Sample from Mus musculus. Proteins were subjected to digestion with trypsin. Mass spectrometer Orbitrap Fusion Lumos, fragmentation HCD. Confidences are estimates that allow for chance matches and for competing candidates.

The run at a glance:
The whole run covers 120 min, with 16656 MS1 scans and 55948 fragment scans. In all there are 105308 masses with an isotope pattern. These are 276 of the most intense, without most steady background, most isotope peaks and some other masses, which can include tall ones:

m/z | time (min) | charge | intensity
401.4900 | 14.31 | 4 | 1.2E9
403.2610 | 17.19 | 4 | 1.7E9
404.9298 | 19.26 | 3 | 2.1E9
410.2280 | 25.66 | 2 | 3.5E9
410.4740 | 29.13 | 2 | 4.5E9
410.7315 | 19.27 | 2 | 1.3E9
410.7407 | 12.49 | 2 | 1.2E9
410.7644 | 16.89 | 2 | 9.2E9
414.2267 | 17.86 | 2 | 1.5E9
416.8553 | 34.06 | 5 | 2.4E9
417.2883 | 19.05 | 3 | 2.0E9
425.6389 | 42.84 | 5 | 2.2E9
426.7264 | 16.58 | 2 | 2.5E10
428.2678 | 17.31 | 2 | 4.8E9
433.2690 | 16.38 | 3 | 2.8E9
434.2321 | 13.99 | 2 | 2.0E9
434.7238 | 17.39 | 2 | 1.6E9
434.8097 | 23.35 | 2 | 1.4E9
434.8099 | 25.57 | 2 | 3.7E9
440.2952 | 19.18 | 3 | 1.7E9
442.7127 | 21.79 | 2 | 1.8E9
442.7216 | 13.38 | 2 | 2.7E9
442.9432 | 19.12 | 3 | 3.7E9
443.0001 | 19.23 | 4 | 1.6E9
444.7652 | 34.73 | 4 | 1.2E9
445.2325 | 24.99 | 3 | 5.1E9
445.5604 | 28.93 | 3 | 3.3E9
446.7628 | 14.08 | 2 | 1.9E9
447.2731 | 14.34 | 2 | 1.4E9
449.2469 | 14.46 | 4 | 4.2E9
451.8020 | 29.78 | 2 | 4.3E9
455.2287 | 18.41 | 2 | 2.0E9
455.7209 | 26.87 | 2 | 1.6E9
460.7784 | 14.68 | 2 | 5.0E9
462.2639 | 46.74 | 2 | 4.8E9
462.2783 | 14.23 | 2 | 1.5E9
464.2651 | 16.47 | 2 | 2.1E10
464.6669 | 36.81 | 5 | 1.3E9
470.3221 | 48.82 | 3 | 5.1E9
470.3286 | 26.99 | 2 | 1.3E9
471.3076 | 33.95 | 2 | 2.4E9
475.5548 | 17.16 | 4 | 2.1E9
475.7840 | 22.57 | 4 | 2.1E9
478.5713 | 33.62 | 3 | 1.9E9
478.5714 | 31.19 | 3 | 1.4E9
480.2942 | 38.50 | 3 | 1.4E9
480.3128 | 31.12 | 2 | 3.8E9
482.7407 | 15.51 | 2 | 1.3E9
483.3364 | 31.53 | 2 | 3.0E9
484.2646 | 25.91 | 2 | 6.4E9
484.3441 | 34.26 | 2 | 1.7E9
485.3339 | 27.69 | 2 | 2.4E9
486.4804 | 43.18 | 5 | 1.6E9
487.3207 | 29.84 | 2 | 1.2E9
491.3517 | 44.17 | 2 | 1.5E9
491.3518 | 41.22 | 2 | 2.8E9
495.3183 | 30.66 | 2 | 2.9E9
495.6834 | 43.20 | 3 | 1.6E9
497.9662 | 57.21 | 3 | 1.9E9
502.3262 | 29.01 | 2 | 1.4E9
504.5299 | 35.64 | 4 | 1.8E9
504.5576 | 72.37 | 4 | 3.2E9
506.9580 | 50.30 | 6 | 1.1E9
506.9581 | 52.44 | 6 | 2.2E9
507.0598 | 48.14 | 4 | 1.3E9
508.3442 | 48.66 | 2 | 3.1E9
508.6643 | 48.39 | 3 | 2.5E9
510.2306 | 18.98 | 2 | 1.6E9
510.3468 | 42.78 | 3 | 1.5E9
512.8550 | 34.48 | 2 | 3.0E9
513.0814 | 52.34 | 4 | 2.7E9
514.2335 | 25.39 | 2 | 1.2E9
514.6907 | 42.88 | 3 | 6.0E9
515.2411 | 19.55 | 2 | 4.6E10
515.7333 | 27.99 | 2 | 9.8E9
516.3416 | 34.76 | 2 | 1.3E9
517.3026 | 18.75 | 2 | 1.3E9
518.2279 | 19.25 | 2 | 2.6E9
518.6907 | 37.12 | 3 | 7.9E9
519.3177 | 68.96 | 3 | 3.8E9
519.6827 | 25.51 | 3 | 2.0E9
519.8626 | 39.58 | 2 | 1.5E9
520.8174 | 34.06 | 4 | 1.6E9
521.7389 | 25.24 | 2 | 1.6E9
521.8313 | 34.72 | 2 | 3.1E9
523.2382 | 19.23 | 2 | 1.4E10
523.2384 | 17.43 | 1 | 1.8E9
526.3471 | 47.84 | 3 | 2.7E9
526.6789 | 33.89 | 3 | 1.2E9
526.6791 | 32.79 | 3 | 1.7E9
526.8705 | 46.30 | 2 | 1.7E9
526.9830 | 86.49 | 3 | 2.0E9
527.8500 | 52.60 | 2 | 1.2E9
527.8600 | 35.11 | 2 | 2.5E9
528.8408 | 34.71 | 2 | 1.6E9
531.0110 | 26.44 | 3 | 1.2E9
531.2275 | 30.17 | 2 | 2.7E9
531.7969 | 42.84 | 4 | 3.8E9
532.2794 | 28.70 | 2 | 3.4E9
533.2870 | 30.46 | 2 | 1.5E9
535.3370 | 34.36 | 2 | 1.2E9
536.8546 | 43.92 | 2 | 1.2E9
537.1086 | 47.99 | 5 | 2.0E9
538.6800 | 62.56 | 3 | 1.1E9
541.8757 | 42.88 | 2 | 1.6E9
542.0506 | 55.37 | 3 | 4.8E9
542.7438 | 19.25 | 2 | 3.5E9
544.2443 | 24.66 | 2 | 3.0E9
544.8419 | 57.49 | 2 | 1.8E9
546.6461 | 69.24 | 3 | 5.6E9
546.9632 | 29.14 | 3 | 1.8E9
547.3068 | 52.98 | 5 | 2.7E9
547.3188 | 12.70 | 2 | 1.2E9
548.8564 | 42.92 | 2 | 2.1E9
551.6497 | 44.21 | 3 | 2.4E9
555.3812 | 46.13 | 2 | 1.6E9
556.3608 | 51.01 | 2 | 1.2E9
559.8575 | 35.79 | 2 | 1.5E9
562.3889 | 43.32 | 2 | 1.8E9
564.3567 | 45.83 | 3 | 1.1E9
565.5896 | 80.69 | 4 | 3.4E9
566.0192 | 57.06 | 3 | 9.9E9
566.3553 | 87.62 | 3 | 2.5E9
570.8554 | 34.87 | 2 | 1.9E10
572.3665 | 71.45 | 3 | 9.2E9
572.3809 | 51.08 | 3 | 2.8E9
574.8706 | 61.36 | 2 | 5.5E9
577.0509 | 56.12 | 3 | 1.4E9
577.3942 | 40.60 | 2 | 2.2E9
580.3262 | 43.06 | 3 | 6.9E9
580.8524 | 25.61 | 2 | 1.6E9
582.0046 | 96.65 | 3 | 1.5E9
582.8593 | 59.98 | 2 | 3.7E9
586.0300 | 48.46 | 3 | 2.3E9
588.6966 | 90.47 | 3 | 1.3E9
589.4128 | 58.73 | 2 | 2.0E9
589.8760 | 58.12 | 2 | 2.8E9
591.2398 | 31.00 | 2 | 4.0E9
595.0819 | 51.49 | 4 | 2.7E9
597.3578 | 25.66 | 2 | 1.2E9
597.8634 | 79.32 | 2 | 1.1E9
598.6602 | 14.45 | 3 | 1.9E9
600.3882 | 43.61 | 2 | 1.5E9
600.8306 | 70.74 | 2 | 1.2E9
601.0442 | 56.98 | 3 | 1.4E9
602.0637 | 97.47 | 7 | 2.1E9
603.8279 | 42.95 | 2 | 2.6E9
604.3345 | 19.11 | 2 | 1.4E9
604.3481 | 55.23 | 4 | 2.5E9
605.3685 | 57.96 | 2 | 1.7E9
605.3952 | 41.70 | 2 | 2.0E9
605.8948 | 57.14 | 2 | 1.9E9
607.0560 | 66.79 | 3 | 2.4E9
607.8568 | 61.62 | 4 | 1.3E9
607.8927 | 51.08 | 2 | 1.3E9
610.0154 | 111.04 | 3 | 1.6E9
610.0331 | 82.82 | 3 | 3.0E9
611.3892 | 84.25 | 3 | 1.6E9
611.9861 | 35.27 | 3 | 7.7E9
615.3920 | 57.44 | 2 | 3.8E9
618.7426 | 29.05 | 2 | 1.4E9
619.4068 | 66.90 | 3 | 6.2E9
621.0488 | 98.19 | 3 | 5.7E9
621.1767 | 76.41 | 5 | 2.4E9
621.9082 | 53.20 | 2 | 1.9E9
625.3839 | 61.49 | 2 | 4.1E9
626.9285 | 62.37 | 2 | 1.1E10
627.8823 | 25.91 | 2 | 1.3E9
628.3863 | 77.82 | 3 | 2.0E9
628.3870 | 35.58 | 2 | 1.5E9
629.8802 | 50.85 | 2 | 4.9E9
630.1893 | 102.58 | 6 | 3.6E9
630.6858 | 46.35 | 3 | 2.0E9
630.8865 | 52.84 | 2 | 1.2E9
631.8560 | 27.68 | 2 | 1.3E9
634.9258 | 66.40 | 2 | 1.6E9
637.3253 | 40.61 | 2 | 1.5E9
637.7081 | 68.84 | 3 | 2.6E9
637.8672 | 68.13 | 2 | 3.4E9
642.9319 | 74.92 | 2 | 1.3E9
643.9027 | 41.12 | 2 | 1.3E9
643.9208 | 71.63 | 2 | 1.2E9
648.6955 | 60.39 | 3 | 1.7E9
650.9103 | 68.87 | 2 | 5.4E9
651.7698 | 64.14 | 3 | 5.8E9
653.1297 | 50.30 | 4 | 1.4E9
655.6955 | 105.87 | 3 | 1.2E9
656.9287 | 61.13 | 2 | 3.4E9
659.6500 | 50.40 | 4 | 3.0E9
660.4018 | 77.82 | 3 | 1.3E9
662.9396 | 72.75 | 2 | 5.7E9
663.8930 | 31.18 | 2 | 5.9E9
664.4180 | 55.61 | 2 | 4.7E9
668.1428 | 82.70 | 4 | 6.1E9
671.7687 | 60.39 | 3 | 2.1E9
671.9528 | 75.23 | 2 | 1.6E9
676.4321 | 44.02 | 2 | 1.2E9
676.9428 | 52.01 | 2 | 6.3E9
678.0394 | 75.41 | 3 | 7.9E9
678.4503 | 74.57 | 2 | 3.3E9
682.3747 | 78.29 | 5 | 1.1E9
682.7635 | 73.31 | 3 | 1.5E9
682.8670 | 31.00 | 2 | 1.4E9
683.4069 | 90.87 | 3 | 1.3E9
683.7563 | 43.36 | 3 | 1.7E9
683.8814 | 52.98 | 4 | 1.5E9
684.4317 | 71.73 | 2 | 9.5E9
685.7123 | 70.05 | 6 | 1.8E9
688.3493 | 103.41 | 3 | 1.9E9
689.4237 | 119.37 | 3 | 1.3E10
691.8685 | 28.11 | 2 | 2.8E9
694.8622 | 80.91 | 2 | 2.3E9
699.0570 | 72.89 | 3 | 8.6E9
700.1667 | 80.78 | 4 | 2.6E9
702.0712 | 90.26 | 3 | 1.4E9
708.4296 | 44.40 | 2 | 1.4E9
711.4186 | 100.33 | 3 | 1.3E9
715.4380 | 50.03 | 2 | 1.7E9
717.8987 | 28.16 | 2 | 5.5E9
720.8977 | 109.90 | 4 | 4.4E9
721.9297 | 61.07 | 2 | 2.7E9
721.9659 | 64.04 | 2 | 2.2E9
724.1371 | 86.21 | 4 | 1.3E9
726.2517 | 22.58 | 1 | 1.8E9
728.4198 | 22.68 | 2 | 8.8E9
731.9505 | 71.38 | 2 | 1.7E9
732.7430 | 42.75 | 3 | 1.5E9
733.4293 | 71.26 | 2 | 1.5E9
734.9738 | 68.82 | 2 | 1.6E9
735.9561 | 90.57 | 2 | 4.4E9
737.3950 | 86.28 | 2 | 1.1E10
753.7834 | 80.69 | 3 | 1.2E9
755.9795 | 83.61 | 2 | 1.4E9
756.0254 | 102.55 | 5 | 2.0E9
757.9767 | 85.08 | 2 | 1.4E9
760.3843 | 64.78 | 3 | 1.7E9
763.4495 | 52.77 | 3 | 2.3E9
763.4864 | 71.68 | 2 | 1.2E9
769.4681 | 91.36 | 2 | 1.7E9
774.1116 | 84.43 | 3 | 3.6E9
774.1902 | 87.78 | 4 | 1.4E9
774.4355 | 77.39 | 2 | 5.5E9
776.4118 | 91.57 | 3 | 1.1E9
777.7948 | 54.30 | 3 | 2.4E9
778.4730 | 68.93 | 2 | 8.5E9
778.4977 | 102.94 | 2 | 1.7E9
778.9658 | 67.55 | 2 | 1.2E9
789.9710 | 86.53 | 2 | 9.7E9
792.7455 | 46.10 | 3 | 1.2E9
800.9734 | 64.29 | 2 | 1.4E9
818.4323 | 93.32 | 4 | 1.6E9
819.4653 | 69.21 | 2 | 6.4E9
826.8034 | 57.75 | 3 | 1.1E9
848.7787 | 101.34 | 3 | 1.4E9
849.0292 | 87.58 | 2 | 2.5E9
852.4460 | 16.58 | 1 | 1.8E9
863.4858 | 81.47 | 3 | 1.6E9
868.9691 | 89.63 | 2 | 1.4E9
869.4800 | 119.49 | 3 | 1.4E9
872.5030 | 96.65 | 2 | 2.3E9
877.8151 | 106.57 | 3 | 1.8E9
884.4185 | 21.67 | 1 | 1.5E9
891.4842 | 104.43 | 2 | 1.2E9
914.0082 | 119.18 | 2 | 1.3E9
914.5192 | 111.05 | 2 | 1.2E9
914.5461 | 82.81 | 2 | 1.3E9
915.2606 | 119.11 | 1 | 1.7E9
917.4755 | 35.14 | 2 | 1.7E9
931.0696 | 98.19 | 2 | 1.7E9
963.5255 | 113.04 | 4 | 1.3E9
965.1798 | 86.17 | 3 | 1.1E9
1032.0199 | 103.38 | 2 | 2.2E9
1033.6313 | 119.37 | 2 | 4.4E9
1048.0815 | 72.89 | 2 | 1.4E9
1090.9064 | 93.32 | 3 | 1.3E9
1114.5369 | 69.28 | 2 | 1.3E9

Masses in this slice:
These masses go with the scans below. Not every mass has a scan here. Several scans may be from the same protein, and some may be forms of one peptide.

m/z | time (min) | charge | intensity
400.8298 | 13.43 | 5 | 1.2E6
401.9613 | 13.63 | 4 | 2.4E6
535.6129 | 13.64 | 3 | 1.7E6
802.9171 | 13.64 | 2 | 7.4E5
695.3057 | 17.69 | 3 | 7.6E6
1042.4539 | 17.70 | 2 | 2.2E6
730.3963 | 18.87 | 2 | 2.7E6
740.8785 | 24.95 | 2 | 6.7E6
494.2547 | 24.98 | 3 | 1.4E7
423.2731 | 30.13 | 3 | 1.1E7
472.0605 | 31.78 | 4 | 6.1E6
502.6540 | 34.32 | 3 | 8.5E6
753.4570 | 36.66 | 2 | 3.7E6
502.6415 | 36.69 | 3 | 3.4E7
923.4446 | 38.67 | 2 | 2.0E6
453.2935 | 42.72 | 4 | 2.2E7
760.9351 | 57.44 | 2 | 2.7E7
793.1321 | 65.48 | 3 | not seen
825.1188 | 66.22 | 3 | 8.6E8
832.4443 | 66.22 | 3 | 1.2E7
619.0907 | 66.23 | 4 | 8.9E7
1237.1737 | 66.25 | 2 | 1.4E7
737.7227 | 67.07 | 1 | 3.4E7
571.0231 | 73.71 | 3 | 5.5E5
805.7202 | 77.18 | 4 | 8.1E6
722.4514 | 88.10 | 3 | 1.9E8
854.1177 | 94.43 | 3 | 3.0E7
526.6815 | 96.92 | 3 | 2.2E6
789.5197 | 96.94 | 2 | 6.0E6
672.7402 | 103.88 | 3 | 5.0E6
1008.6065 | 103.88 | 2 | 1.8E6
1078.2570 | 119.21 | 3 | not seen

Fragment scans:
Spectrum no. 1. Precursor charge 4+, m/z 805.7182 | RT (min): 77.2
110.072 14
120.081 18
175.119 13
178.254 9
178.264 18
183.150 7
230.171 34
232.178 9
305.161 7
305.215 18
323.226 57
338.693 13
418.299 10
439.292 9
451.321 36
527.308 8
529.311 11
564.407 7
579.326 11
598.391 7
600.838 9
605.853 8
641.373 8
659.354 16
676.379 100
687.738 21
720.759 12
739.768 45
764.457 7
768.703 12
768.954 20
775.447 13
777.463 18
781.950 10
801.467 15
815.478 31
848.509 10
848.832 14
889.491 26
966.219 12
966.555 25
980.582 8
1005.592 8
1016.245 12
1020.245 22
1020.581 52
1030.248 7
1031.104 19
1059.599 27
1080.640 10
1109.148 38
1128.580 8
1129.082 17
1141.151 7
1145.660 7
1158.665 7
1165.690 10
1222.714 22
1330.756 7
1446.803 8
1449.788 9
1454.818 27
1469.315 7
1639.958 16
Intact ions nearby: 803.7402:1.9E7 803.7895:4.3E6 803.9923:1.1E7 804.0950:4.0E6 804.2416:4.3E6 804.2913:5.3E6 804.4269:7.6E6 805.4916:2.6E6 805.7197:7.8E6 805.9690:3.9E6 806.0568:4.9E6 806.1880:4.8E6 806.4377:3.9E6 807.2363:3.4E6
Leading candidate: unassigned

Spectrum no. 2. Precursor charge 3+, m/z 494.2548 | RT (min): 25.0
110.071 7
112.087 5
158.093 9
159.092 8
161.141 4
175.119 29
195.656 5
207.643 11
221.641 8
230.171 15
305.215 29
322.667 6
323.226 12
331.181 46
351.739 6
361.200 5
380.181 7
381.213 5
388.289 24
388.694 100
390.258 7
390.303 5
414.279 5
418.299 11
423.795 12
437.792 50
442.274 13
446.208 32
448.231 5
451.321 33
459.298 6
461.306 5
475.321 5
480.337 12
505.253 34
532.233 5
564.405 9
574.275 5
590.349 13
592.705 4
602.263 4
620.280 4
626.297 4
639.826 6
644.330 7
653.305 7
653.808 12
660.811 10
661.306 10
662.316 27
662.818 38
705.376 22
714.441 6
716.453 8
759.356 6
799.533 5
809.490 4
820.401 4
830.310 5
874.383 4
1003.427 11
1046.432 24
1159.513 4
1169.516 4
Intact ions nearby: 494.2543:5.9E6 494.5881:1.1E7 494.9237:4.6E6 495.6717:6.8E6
Leading candidate: (+304.21)-IGDDDRGSWR
Reliability: almost certain
Alternative assignments: -
Fragment annotation:
  112.087 imm. R-NH3
  158.093 y1-NH3
  159.092 imm. W
  175.119 y1
  305.215 whole tag
  322.667 y5-NH3(2+)
  331.181 y5(2+)
  361.200 y2
  380.181 y6-NH3(2+)
  388.694 y6(2+)
  390.303 a1
  418.299 b1
  446.208 y7(2+)
  448.231 y3
  475.321 b2
  505.253 y4
  532.233 y9(2+)
  590.349 b3
  644.330 y5-NH3
  705.376 b4
  759.356 y6-NH3
  820.401 b5
  874.383 y7-NH3
  1046.432 y9-NH3

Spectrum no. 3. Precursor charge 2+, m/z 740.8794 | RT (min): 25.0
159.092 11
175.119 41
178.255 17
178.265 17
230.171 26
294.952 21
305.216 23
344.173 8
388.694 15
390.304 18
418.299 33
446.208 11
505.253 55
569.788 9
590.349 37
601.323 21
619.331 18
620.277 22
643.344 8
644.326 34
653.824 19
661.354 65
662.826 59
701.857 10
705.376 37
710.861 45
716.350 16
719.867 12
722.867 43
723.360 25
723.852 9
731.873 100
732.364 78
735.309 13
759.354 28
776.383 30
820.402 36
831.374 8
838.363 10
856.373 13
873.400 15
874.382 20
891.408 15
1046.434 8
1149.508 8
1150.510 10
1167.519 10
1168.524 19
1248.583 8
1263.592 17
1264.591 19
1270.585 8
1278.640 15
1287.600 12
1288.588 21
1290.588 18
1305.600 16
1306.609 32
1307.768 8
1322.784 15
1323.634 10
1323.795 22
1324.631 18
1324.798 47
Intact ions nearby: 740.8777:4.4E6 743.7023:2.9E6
The same neutral mass as scan 2, in a different charge state and at about the same time. Shared peaks include that scan's b1, b3, b4, b5, y1, y4, y6(2+) and y7(2+).
Leading candidate: (+304.21)-IGDDDRGSWR
Reliability: almost certain
Alternative assignments: -
Fragment annotation:
  159.092 imm. W
  175.119 y1
  305.216 whole tag
  344.173 y2-NH3
  388.694 y6(2+)
  390.304 a1
  418.299 b1
  446.208 y7(2+)
  505.253 y4
  590.349 b3
  643.344 y5-H2O
  644.326 y5-NH3
  653.824 b9(2+)
  661.354 y5
  705.376 b4
  731.873 prec-H2O(2+)
  732.364 prec-NH3(2+)
  759.354 y6-NH3
  776.383 y6
  820.402 b5
  873.400 y7-H2O
  874.382 y7-NH3
  891.408 y7
  1046.434 y9-NH3

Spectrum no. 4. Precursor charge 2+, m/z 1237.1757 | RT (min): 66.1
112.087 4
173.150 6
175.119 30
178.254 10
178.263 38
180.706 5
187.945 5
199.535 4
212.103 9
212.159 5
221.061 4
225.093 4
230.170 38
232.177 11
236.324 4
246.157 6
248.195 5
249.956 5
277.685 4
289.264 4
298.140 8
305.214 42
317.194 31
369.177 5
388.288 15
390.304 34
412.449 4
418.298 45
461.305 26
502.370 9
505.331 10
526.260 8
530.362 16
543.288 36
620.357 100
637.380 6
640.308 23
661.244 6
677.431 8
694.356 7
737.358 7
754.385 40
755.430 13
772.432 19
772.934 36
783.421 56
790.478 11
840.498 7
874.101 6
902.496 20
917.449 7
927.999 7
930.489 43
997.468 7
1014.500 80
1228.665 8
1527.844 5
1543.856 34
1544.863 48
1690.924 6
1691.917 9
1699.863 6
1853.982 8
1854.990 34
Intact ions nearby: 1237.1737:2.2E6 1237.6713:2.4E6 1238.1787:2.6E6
Leading candidate: (+304.21)-LSDYFPK(+304.21)PYPNPEAAR
Reliability: almost certain
Alternative assignments: -
Fragment annotation:
  112.087 imm. R-NH3
  175.119 y1
  212.103 int(PN)
  246.157 y2
  298.140 int(PEA)
  305.214 whole tag
  317.194 y3
  369.177 int(PEAA)
  390.304 a1
  418.298 b1
  502.370 int(PK(+304.21)-CO)
  505.331 b2
  526.260 y5-NH3
  530.362 int(PK(+304.21))
  543.288 y5
  620.357 b3
  640.308 y6-NH3
  677.431 int(FPK(+304.21))
  737.358 y7-NH3
  754.385 y7
  755.430 a4
  772.432 y11(2+)
  783.421 b4
  790.478 int(PK(+304.21)PY)
  840.498 int(YFPK(+304.21))
  902.496 a5
  917.449 y8
  930.489 b5
  997.468 y9-NH3
  1014.500 y9
  1228.665 prec-NH3(2+)
  1543.856 y11
  1544.863 y11 iso1
  1690.924 y12
  1691.917 y12 iso1
  1853.982 y13

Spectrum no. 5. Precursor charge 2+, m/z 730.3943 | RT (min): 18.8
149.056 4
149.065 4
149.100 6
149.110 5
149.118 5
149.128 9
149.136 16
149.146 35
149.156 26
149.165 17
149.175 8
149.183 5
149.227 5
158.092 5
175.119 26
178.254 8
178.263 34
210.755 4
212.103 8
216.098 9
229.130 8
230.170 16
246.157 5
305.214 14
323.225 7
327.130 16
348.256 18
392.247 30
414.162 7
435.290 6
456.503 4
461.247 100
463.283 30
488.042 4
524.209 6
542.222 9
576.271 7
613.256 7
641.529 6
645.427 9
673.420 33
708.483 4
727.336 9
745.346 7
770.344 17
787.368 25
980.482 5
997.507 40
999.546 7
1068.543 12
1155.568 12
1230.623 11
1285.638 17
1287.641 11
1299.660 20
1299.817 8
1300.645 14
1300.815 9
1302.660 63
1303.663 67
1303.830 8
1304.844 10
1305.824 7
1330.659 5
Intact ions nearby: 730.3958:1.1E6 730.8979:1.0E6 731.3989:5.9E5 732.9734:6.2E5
Leading candidate: (+304.21)-SAPLPNDSQAR
Reliability: almost certain
Alternative assignments: -
Fragment annotation:
  158.092 y1-NH3
  175.119 y1
  229.130 y2-NH3
  246.157 y2
  305.214 whole tag
  327.130 int(PND)
  392.247 b1
  414.162 int(PNDS)
  435.290 a2
  461.247 y4
  463.283 b2
  542.222 int(PNDSQ)
  576.271 y5
  613.256 int(PNDSQA)
  645.427 a4
  673.420 b4
  770.344 y7-NH3
  787.368 y7
  980.482 y9-NH3
  997.507 y9
  999.546 b7
  1068.543 y10

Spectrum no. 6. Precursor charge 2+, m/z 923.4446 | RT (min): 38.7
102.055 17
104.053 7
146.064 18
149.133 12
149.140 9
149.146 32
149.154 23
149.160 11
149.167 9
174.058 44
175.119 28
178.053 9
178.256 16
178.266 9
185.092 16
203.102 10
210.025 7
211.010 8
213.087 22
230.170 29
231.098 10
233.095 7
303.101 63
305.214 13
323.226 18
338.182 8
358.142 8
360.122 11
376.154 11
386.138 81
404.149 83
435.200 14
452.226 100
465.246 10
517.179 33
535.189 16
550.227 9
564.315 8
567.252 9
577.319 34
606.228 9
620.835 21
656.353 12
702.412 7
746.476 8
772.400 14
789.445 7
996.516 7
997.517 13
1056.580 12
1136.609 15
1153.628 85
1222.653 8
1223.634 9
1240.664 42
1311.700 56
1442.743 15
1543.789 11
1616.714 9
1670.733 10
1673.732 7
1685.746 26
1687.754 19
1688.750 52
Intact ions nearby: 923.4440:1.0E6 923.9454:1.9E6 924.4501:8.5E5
Leading candidate: (+42.01)-METMASPGK(+304.21)DNYR
Reliability: almost certain
Alternative assignments: -
Fragment annotation:
  102.055 imm. E
  104.053 imm. M
  146.064 a1
  174.058 b1
  175.119 y1
  185.092 int(SP)
  203.102 int(ET-CO)
  213.087 int(ET-H2O)
  231.098 int(ET)
  233.095 int(TM)
  303.101 b2
  305.214 whole tag
  338.182 y2
  376.154 a3
  386.138 b3-H2O
  404.149 b3
  435.200 y3-NH3
  452.226 y3
  517.179 b4-H2O
  535.189 b4
  550.227 y4-NH3
  567.252 y4
  577.319 y7(2+)
  606.228 b5
  620.835 y8(2+)
  656.353 y9(2+)
  702.412 int(PGK(+304.21)D)
  772.400 y11(2+)
  1056.580 y6
  1136.609 y7-NH3
  1153.628 y7
  1222.653 y8-H2O
  1223.634 y8-NH3
  1240.664 y8
  1311.700 y9
  1442.743 y10
  1543.789 y11

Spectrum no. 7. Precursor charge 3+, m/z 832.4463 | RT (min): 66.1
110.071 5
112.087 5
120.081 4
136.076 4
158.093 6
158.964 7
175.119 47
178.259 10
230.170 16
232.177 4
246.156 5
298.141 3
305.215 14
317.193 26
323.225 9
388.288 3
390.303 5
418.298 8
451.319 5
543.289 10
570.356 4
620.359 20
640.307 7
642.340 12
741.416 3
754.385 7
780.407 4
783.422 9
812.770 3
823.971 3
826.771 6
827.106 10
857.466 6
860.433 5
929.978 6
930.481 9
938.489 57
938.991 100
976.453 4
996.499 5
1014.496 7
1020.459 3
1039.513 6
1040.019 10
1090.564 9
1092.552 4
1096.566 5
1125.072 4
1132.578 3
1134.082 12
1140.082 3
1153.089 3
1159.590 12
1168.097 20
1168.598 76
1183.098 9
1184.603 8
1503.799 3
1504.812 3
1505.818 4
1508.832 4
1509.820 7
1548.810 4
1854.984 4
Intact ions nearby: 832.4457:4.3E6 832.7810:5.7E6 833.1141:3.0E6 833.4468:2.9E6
Leading candidate: not identified

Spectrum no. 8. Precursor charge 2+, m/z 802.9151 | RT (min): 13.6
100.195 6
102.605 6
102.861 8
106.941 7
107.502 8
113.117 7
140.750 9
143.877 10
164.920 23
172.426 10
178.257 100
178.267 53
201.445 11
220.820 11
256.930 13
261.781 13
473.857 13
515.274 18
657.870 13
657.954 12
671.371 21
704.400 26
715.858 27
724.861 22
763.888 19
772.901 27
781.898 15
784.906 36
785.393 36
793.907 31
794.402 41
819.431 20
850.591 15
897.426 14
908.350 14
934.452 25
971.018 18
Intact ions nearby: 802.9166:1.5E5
Leading candidate: (+304.21)-RGADDDRGPWR
Reliability: almost certain
Alternative assignments: -
Fragment annotation:
  515.274 y4
  671.371 y5
  704.400 b4
  715.858 b10(2+)
  793.907 prec-H2O(2+)
  794.402 prec-NH3(2+)
  819.431 b5
  934.452 b6

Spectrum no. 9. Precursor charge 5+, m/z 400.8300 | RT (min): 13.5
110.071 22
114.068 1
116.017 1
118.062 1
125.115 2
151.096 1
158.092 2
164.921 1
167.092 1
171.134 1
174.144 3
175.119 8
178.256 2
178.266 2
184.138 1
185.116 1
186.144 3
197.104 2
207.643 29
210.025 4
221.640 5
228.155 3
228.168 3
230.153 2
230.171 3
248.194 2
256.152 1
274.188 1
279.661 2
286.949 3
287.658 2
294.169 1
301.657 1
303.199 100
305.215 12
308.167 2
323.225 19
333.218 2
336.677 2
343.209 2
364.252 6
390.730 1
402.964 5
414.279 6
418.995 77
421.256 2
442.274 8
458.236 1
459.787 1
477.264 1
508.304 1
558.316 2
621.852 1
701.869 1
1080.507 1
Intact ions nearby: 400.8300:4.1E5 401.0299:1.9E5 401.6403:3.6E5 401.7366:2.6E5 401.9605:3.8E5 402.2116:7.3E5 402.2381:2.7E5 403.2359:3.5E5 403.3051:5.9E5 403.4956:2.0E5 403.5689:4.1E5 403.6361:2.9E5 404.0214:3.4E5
Leading candidate: no peptide assigned

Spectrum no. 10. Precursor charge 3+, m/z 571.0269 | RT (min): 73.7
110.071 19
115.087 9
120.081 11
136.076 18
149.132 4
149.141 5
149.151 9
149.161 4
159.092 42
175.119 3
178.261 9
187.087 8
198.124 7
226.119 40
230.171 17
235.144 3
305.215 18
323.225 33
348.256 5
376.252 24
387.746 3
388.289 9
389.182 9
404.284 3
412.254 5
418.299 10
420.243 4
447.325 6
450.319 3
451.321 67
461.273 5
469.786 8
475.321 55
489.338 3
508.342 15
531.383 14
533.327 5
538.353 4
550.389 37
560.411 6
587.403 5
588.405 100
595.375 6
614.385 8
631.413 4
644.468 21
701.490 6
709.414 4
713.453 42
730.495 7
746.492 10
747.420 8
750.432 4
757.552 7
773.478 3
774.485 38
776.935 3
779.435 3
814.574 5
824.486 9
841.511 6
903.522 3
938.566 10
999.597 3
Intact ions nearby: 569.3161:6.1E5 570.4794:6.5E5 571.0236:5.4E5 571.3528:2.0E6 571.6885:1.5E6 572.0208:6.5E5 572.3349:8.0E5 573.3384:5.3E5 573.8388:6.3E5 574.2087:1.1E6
Leading candidate: (+304.21)-LLLLGTSNSGK(+304.21)
Reliability: almost certain
Alternative assignments: -
Fragment annotation:
  305.215 whole tag
  418.299 b1
  451.321 y1
  508.342 y2
  531.383 b2
  595.375 y3
  644.468 b3
  709.414 y4
  757.552 b4
  814.574 b5

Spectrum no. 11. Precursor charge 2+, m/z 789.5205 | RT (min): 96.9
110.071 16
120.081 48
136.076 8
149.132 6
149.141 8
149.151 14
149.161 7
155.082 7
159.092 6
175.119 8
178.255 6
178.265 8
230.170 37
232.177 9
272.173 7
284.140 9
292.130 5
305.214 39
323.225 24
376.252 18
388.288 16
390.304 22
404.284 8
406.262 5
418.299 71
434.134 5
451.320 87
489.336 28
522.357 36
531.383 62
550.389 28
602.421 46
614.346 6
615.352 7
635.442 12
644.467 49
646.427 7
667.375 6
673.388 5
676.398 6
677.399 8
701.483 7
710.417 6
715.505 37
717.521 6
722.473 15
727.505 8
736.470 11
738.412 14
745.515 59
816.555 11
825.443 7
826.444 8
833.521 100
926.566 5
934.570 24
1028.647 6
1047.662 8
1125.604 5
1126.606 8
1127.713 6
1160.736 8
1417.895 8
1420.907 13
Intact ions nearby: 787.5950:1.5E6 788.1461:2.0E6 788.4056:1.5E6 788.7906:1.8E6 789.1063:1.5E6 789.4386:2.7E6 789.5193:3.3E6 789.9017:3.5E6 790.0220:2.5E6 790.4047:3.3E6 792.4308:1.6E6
Leading candidate: (+304.21)-LLLTPWVK(+304.21)
Reliability: almost certain
Alternative assignments: -
Fragment annotation:
  159.092 imm. W
  284.140 int(PW)
  305.214 whole tag
  390.304 a1
  418.299 b1
  451.320 y1
  531.383 b2
  550.389 y2
  644.467 b3
  717.521 a4
  727.505 b4-H2O
  736.470 y3
  745.515 b4
  833.521 y4
  934.570 y5
  1028.647 b6
  1047.662 y6
  1127.713 b7
  1160.736 y7

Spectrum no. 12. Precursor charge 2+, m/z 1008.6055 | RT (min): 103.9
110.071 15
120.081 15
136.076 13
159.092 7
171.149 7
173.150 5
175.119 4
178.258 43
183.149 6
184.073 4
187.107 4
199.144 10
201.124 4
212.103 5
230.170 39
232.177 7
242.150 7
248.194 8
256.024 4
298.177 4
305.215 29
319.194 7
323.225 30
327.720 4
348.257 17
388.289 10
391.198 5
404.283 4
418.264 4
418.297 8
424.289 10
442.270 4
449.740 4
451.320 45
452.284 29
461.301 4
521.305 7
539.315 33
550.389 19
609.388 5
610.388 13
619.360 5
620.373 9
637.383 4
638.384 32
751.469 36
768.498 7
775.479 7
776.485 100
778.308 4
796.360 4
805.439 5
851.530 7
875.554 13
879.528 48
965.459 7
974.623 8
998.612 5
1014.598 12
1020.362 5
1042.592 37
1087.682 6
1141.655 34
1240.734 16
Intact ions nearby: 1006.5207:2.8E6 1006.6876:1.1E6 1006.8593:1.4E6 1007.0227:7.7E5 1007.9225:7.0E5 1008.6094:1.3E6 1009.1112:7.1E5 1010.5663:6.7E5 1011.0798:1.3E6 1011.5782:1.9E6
Leading candidate: (+304.21)-FSVLQYVVPEVK(+304.21)
Reliability: almost certain
Alternative assignments: -
Fragment annotation:
  120.081 imm. F
  136.076 imm. Y
  171.149 int(VV-CO)
  187.107 int(SV)
  199.144 int(VV)
  242.150 int(LQ)
  305.215 whole tag
  391.198 int(QYV)
  424.289 a1
  451.320 y1
  452.284 b1
  521.305 b2-H2O
  539.315 b2
  550.389 y2
  610.388 a3
  620.373 b3-H2O
  638.384 b3
  751.469 b4
  776.485 y4
  851.530 a5
  875.554 y5
  879.528 b5
  974.623 y6
  1014.598 a6
  1042.592 b6
  1141.655 b7
  1240.734 b8

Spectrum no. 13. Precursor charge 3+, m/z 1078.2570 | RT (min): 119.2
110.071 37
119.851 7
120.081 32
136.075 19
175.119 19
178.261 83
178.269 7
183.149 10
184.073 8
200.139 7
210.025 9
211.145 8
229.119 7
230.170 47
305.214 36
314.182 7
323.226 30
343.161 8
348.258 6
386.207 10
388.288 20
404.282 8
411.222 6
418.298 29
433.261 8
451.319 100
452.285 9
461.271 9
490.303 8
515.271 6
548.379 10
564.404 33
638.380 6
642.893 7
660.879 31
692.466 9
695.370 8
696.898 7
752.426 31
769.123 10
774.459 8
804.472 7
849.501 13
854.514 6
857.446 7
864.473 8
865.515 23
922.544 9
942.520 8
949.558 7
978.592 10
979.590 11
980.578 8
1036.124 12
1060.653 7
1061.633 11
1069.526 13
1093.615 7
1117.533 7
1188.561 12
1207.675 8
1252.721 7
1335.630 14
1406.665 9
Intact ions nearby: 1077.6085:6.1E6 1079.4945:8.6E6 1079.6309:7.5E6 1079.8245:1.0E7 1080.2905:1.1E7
Leading candidate: none found

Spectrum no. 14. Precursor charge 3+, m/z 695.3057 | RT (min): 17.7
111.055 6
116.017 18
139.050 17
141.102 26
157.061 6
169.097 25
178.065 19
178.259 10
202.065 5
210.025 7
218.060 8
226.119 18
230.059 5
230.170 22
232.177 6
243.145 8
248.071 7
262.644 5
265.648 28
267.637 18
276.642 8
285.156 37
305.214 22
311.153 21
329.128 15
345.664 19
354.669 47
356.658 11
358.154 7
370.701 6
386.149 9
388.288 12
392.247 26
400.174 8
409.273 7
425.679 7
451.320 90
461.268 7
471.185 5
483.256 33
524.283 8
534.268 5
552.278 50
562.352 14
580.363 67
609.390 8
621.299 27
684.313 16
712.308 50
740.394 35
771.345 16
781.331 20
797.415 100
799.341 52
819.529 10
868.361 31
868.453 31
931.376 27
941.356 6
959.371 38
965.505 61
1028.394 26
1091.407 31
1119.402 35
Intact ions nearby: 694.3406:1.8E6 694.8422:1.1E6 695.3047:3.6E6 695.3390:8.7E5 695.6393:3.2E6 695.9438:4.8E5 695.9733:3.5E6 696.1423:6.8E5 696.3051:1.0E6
Leading candidate: (+304.21)-SC(+57.02)C(+57.02)SC(+57.02)C(+57.02)PAGC(+57.02)EK(+304.21)
Reliability: almost certain
Alternative assignments: -
Fragment annotation:
  141.102 int(PA-CO)
  169.097 int(PA)
  218.060 int(GC(+57.02))
  226.119 int(PAG)
  230.059 int(C(+57.02)S-H2O)
  248.071 int(C(+57.02)S)
  305.214 whole tag
  329.128 int(C(+57.02)PA)
  370.701 y3(2+)
  386.149 int(C(+57.02)PAG)
  392.247 b1
  451.320 y1
  483.256 y6(2+)
  524.283 a2
  534.268 b2-H2O
  552.278 b2
  562.352 y2-H2O
  580.363 y2
  684.313 a3
  712.308 b3
  740.394 y3
  771.345 a4
  781.331 b4-H2O
  797.415 y4
  799.341 b4
  868.453 y5
  931.376 a5
  941.356 b5-H2O
  959.371 b5
  965.505 y6
  1091.407 a6
  1119.402 b6

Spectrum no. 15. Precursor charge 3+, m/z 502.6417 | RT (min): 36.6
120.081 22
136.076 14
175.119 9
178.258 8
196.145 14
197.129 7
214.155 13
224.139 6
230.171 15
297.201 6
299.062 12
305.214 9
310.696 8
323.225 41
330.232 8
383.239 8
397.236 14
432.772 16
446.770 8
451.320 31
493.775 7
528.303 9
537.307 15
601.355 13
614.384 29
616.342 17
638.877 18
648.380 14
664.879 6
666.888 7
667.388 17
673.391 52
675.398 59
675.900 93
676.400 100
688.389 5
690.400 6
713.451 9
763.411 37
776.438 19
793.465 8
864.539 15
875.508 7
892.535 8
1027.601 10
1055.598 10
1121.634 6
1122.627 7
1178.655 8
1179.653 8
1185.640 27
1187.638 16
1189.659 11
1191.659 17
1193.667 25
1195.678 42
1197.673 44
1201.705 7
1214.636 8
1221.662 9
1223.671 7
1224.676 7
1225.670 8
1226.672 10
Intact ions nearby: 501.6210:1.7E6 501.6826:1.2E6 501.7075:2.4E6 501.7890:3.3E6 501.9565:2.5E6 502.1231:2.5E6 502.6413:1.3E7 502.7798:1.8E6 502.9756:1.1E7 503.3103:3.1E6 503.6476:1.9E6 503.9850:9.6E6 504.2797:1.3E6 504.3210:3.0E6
Leading candidate: (+304.21)-RGFQVYK(+304.21)
Reliability: highly likely
Alternative assignments: -
Fragment annotation:
  120.081 imm. F
  136.076 imm. Y
  305.214 whole tag
  397.236 b4(2+)
  446.770 b5(2+)
  451.320 y1
  528.303 b6(2+)
  614.384 y2
  648.380 b3-NH3
  713.451 y3
  776.438 b4-NH3
  793.465 b4
  864.539 a5
  875.508 b5-NH3
  892.535 b5
  1027.601 a6
  1055.598 b6

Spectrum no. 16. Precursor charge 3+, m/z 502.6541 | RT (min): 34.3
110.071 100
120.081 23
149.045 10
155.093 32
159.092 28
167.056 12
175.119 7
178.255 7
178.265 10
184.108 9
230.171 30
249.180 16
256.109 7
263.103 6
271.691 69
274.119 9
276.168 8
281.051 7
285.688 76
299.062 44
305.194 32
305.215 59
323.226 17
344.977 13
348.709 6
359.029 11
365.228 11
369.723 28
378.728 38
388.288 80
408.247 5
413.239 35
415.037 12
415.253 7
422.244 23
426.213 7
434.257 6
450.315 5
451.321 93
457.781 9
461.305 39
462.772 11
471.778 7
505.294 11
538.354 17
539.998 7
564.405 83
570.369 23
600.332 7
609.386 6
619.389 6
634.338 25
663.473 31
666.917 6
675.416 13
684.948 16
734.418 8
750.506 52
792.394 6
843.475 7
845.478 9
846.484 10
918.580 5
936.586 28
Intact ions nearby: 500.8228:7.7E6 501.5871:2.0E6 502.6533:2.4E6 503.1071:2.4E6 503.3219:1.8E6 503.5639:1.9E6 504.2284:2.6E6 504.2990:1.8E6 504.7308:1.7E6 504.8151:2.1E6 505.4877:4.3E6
Leading candidate: HK(+304.21)WSVLK(+304.21)
Reliability: almost certain
Alternative assignments: -
Fragment annotation:
  110.071 imm. H
  159.092 imm. W
  256.109 int(WS-H2O)
  274.119 int(WS)
  285.688 b2(2+)
  305.215 whole tag
  369.723 b3-H2O(2+)
  378.728 b3(2+)
  413.239 b4-H2O(2+)
  422.244 b4(2+)
  451.321 y1
  462.772 b5-H2O(2+)
  471.778 b5(2+)
  564.405 y2
  570.369 b2
  619.389 int(K(+304.21)W)
  663.473 y3
  684.948 y6(2+)
  750.506 y4
  843.475 b4
  918.580 y5-H2O
  936.586 y5

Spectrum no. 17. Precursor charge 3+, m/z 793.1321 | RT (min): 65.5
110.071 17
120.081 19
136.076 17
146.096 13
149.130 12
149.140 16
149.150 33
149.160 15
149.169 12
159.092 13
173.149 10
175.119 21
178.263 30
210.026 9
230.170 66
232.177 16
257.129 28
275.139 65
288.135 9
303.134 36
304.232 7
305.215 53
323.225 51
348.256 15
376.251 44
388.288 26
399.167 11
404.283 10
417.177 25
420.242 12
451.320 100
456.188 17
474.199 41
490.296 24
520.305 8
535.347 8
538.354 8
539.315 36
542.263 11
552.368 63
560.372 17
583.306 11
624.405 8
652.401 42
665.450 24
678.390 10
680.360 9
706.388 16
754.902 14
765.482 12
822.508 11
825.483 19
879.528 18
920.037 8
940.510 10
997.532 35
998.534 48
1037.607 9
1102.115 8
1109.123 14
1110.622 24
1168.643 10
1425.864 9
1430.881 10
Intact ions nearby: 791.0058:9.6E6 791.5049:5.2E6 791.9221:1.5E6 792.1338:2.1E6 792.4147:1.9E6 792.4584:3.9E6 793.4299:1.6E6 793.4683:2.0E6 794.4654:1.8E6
Leading candidate: (+304.21)-AYLLGGWNEGEK(+304.21)K(+304.21)
Reliability: almost certain
Alternative assignments: -
Fragment annotation:
  136.076 imm. Y
  159.092 imm. W
  305.215 whole tag
  348.256 a1
  376.251 b1
  451.320 y1
  535.347 y4(2+)
  539.315 b2
  624.405 a3
  652.401 b3
  765.482 b4
  822.508 b5
  879.528 b6
  920.037 y11(2+)

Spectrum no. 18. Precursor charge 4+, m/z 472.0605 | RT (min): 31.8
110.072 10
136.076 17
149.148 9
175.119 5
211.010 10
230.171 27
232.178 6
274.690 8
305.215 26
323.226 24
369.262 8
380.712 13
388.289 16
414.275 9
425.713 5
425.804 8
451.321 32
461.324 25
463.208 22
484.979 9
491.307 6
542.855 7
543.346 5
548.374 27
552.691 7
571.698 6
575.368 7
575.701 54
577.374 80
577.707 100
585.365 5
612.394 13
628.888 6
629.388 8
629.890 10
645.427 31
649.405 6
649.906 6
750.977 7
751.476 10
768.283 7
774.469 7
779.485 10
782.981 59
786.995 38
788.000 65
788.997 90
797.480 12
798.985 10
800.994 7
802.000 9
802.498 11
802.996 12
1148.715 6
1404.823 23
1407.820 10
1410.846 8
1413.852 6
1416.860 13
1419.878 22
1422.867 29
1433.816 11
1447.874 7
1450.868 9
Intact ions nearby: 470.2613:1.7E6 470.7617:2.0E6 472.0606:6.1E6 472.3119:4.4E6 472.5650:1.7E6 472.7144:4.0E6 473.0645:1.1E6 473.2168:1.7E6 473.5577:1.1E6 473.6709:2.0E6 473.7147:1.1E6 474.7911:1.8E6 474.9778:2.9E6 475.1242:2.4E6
Leading candidate: (+304.21)-K(+304.21)LAYRPPK(+304.21)
Reliability: almost certain
Alternative assignments: -
Fragment annotation:
  136.076 imm. Y
  274.690 y2(2+)
  305.215 whole tag
  369.262 b1(2+)
  414.275 b5(3+)
  425.804 b2(2+)
  451.321 y1
  461.324 b3(2+)
  542.855 b4(2+)
  548.374 y2
  612.394 b5-NH3(2+)
  645.427 y3
  1148.715 y7

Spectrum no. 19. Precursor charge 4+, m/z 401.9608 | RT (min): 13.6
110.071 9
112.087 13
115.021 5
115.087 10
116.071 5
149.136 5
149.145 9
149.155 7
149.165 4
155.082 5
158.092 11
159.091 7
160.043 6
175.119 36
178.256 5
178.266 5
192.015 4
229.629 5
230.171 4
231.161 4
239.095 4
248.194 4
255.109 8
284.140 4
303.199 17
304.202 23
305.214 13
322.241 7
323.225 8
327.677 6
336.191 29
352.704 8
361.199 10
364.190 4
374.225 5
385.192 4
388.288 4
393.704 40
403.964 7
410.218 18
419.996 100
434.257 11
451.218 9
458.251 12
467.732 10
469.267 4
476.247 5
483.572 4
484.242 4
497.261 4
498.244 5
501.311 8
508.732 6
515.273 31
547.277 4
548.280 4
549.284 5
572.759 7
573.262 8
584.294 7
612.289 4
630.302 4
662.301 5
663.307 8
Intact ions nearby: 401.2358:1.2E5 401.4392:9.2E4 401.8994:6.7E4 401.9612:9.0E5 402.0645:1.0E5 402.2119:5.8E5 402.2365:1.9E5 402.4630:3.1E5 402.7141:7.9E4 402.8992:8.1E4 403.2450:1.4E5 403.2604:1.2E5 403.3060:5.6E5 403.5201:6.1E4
Leading candidate: (+304.21)-RGADDDRGPWR
Reliability: almost certain
Alternative assignments: -
Fragment annotation:
  112.087 imm. R-NH3
  155.082 int(GP)
  158.092 y1-NH3
  159.091 imm. W
  175.119 y1
  229.629 y3(2+)
  231.161 b1(2+)
  284.140 int(PW)
  305.214 whole tag
  327.677 y5-NH3(2+)
  336.191 y5(2+)
  352.704 b4(2+)
  361.199 y2
  364.190 b7(3+)
  385.192 y6-NH3(2+)
  393.704 y6(2+)
  410.218 b5(2+)
  451.218 y7(2+)
  458.251 y3
  467.732 b6(2+)
  497.261 y4-H2O
  498.244 y4-NH3
  501.311 b2-NH3
  508.732 y8(2+)
  515.273 y4
  572.759 y10(2+)
  573.262 y10(2+) iso1

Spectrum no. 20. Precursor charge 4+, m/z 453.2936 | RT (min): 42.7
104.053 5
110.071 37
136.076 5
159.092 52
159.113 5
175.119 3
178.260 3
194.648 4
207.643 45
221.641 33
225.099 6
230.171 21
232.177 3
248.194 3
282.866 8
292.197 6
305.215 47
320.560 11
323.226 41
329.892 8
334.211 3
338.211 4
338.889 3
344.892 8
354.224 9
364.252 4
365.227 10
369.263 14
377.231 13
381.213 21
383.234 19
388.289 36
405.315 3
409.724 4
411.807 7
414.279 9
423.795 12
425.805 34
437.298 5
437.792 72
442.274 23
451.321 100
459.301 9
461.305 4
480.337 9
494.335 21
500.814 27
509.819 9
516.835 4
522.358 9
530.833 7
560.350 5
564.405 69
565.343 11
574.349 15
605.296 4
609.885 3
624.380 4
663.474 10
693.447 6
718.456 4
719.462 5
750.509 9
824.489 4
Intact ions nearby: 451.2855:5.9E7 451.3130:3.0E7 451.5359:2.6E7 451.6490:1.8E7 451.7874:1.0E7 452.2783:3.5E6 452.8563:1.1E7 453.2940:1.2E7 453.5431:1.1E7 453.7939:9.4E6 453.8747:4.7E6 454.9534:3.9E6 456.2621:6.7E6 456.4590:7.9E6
Relative to scan 16, the neutral mass is about 304.20 Da heavier. Recurring here: that scan's y1, y2, y3 and y4. Shifted by that mass, divided by the ion's charge: scan 16's b2(2+) to 437.792, b3(2+) to 530.833, b4(2+) to 574.349.
Leading candidate: (+304.21)-HK(+304.21)WSVLK(+304.21)
Reliability: almost certain
Alternative assignments: -
Fragment annotation:
  110.071 imm. H
  159.092 imm. W
  221.641 b1(2+)
  292.197 b2(3+)
  305.215 whole tag
  354.224 b3(3+)
  383.234 b4(3+)
  414.279 a1
  437.792 b2(2+)
  442.274 b1
  451.321 y1
  530.833 b3(2+)
  564.405 y2
  565.343 b4-H2O(2+)
  574.349 b4(2+)
  663.474 y3
  750.509 y4

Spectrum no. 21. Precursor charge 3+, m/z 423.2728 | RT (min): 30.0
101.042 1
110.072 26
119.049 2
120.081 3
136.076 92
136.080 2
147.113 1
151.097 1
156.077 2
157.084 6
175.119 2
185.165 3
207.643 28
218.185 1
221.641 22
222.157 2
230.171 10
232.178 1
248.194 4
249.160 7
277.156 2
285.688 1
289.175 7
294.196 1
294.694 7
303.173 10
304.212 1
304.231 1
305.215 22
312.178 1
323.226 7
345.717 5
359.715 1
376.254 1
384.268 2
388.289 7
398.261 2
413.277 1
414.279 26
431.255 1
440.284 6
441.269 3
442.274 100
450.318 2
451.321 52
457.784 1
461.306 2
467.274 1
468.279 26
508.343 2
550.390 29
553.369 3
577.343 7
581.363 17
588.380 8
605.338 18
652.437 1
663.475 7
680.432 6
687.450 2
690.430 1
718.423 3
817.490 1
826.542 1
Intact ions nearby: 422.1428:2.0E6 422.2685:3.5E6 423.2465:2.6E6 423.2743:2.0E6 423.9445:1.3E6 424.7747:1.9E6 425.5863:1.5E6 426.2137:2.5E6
Leading candidate: unidentified

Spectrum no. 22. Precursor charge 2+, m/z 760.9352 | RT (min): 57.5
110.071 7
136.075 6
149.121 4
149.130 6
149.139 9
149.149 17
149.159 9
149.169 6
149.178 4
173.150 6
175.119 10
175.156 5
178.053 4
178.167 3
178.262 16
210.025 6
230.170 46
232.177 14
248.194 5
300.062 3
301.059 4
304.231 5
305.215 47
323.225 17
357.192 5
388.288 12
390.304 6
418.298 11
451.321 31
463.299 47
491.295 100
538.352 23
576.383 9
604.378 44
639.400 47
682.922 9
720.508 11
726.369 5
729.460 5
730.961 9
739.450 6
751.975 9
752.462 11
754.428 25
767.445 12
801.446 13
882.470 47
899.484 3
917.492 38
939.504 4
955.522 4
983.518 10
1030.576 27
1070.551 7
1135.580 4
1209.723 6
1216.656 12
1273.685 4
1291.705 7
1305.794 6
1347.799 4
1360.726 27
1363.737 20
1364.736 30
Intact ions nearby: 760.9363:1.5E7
Leading candidate: (+304.21)-WIYDTSK(+304.21)
Reliability: almost certain
Alternative assignments: -
Fragment annotation:
  136.075 imm. Y
  305.215 whole tag
  451.321 y1
  463.299 a1
  491.295 b1
  538.352 y2
  576.383 a2
  604.378 b2
  639.400 y3
  739.450 a3
  754.428 y4
  767.445 b3
  882.470 b4
  899.484 y5-H2O
  917.492 y5
  955.522 a5
  983.518 b5
  1030.576 y6
  1070.551 b6

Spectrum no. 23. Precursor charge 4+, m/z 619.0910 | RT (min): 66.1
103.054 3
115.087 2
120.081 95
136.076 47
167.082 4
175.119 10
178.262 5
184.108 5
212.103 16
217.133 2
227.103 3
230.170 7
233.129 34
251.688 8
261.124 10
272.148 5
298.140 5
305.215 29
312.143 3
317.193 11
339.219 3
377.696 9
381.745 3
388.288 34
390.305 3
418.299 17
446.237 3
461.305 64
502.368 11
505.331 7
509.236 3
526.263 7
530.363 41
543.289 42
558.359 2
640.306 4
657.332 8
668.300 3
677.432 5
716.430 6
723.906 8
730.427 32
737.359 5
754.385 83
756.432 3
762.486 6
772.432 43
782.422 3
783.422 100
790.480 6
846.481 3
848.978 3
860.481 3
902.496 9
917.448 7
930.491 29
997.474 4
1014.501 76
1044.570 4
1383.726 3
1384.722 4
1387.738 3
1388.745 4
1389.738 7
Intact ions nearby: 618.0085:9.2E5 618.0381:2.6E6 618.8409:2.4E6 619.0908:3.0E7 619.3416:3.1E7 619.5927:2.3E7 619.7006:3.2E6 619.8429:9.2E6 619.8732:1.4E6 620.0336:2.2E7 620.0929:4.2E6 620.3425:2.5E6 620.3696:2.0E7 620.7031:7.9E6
The same neutral mass as scan 4, in a different charge state and at about the same time. The peaks in common include that scan's b5, y1, y3, y5, y7, y8, y9 and y11(2+).
Leading candidate: (+304.21)-LSDYFPK(+304.21)PYPNPEAAR
Reliability: almost certain
Alternative assignments: -
Fragment annotation:
  120.081 imm. F
  136.076 imm. Y
  175.119 y1
  184.108 int(PN-CO)
  212.103 int(PN)
  227.103 int(PE)
  233.129 int(PY-CO)
  261.124 int(PY)
  272.148 y5(2+)
  298.140 int(PEA)
  305.215 whole tag
  317.193 y3
  377.696 y7(2+)
  390.305 a1
  418.299 b1
  446.237 y4
  502.368 int(PK(+304.21)-CO)
  505.331 b2
  509.236 int(PNPEA)
  526.263 y5-NH3
  530.363 int(PK(+304.21))
  543.289 y5
  640.306 y6-NH3
  657.332 y6
  677.432 int(FPK(+304.21))
  723.906 y10(2+)
  730.427 b7(2+)
  737.359 y7-NH3
  754.385 y7
  772.432 y11(2+)
  783.422 b4
  790.480 int(PK(+304.21)PY)
  860.481 b9(2+)
  902.496 a5
  917.448 y8
  930.491 b5
  997.474 y9-NH3
  1014.501 y9

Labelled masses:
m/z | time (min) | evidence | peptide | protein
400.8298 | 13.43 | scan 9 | no label | -
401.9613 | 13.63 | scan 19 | (+304.21)-RGADDDRGPWR | Eif3a
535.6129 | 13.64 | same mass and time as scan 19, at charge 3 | (+304.21)-RGADDDRGPWR | Eif3a
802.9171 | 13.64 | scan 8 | (+304.21)-RGADDDRGPWR | Eif3a
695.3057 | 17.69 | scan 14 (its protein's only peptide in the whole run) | (+304.21)-SC(+57.02)C(+57.02)SC(+57.02)C(+57.02)PAGC(+57.02)EK(+304.21) | Mt3 (rests on one peptide)
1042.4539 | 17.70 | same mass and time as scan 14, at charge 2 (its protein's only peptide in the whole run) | (+304.21)-SC(+57.02)C(+57.02)SC(+57.02)C(+57.02)PAGC(+57.02)EK(+304.21) | Mt3 (rests on one peptide)
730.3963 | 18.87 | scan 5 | (+304.21)-SAPLPNDSQAR | Pip4k2a
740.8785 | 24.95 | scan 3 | (+304.21)-IGDDDRGSWR | Eif3a
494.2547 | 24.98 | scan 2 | (+304.21)-IGDDDRGSWR | Eif3a
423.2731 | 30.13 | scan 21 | no label | -
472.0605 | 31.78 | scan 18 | (+304.21)-K(+304.21)LAYRPPK(+304.21) | Cyc1
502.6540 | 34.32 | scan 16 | HK(+304.21)WSVLK(+304.21) | Cyc1
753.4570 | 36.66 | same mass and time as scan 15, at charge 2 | (+304.21)-RGFQVYK(+304.21) | Cyc1
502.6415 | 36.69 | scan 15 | (+304.21)-RGFQVYK(+304.21) | Cyc1
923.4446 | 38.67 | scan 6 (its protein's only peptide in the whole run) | (+42.01)-METMASPGK(+304.21)DNYR | Kpna6 (rests on one peptide)
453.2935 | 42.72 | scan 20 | (+304.21)-HK(+304.21)WSVLK(+304.21) | Cyc1
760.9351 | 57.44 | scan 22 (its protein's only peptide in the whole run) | (+304.21)-WIYDTSK(+304.21) | Ig kappa chain V-VI region NQ2-48.2.2 (P04941) (rests on one peptide)
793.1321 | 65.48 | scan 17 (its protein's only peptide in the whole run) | (+304.21)-AYLLGGWNEGEK(+304.21)K(+304.21) | Klhl31 (rests on one peptide)
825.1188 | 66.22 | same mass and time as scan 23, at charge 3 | (+304.21)-LSDYFPK(+304.21)PYPNPEAAR | Cyc1
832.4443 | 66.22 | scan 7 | no label | -
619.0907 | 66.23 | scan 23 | (+304.21)-LSDYFPK(+304.21)PYPNPEAAR | Cyc1
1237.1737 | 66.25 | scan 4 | (+304.21)-LSDYFPK(+304.21)PYPNPEAAR | Cyc1
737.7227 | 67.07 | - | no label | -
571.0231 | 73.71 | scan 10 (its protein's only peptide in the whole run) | (+304.21)-LLLLGTSNSGK(+304.21) | Gnaz (rests on one peptide)
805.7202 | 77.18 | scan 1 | no label | -
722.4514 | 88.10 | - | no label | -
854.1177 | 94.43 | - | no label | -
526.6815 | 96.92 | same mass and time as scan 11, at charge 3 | (+304.21)-LLLTPWVK(+304.21) | Eif3a
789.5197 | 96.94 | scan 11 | (+304.21)-LLLTPWVK(+304.21) | Eif3a
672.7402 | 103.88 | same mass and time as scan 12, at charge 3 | (+304.21)-FSVLQYVVPEVK(+304.21) | Eif3a
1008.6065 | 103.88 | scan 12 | (+304.21)-FSVLQYVVPEVK(+304.21) | Eif3a
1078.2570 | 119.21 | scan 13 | no label | -

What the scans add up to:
- Scans 2, 3, 8, 11, 12 and 19: 4 peptides of Eukaryotic translation initiation factor 3 subunit A (Eif3a, P23116). These scans cover residues 144-151, 377-388, 1001-1010 and 1101-1111 of its 1344 residues.
- Scans 4, 15, 16, 18, 20 and 23: 4 peptides of Cytochrome c1, heme protein, mitochondrial (Cyc1, Q9D0M3). These scans cover residues 112-118, 171-186, 309-315 and 318-325 of its 325 residues.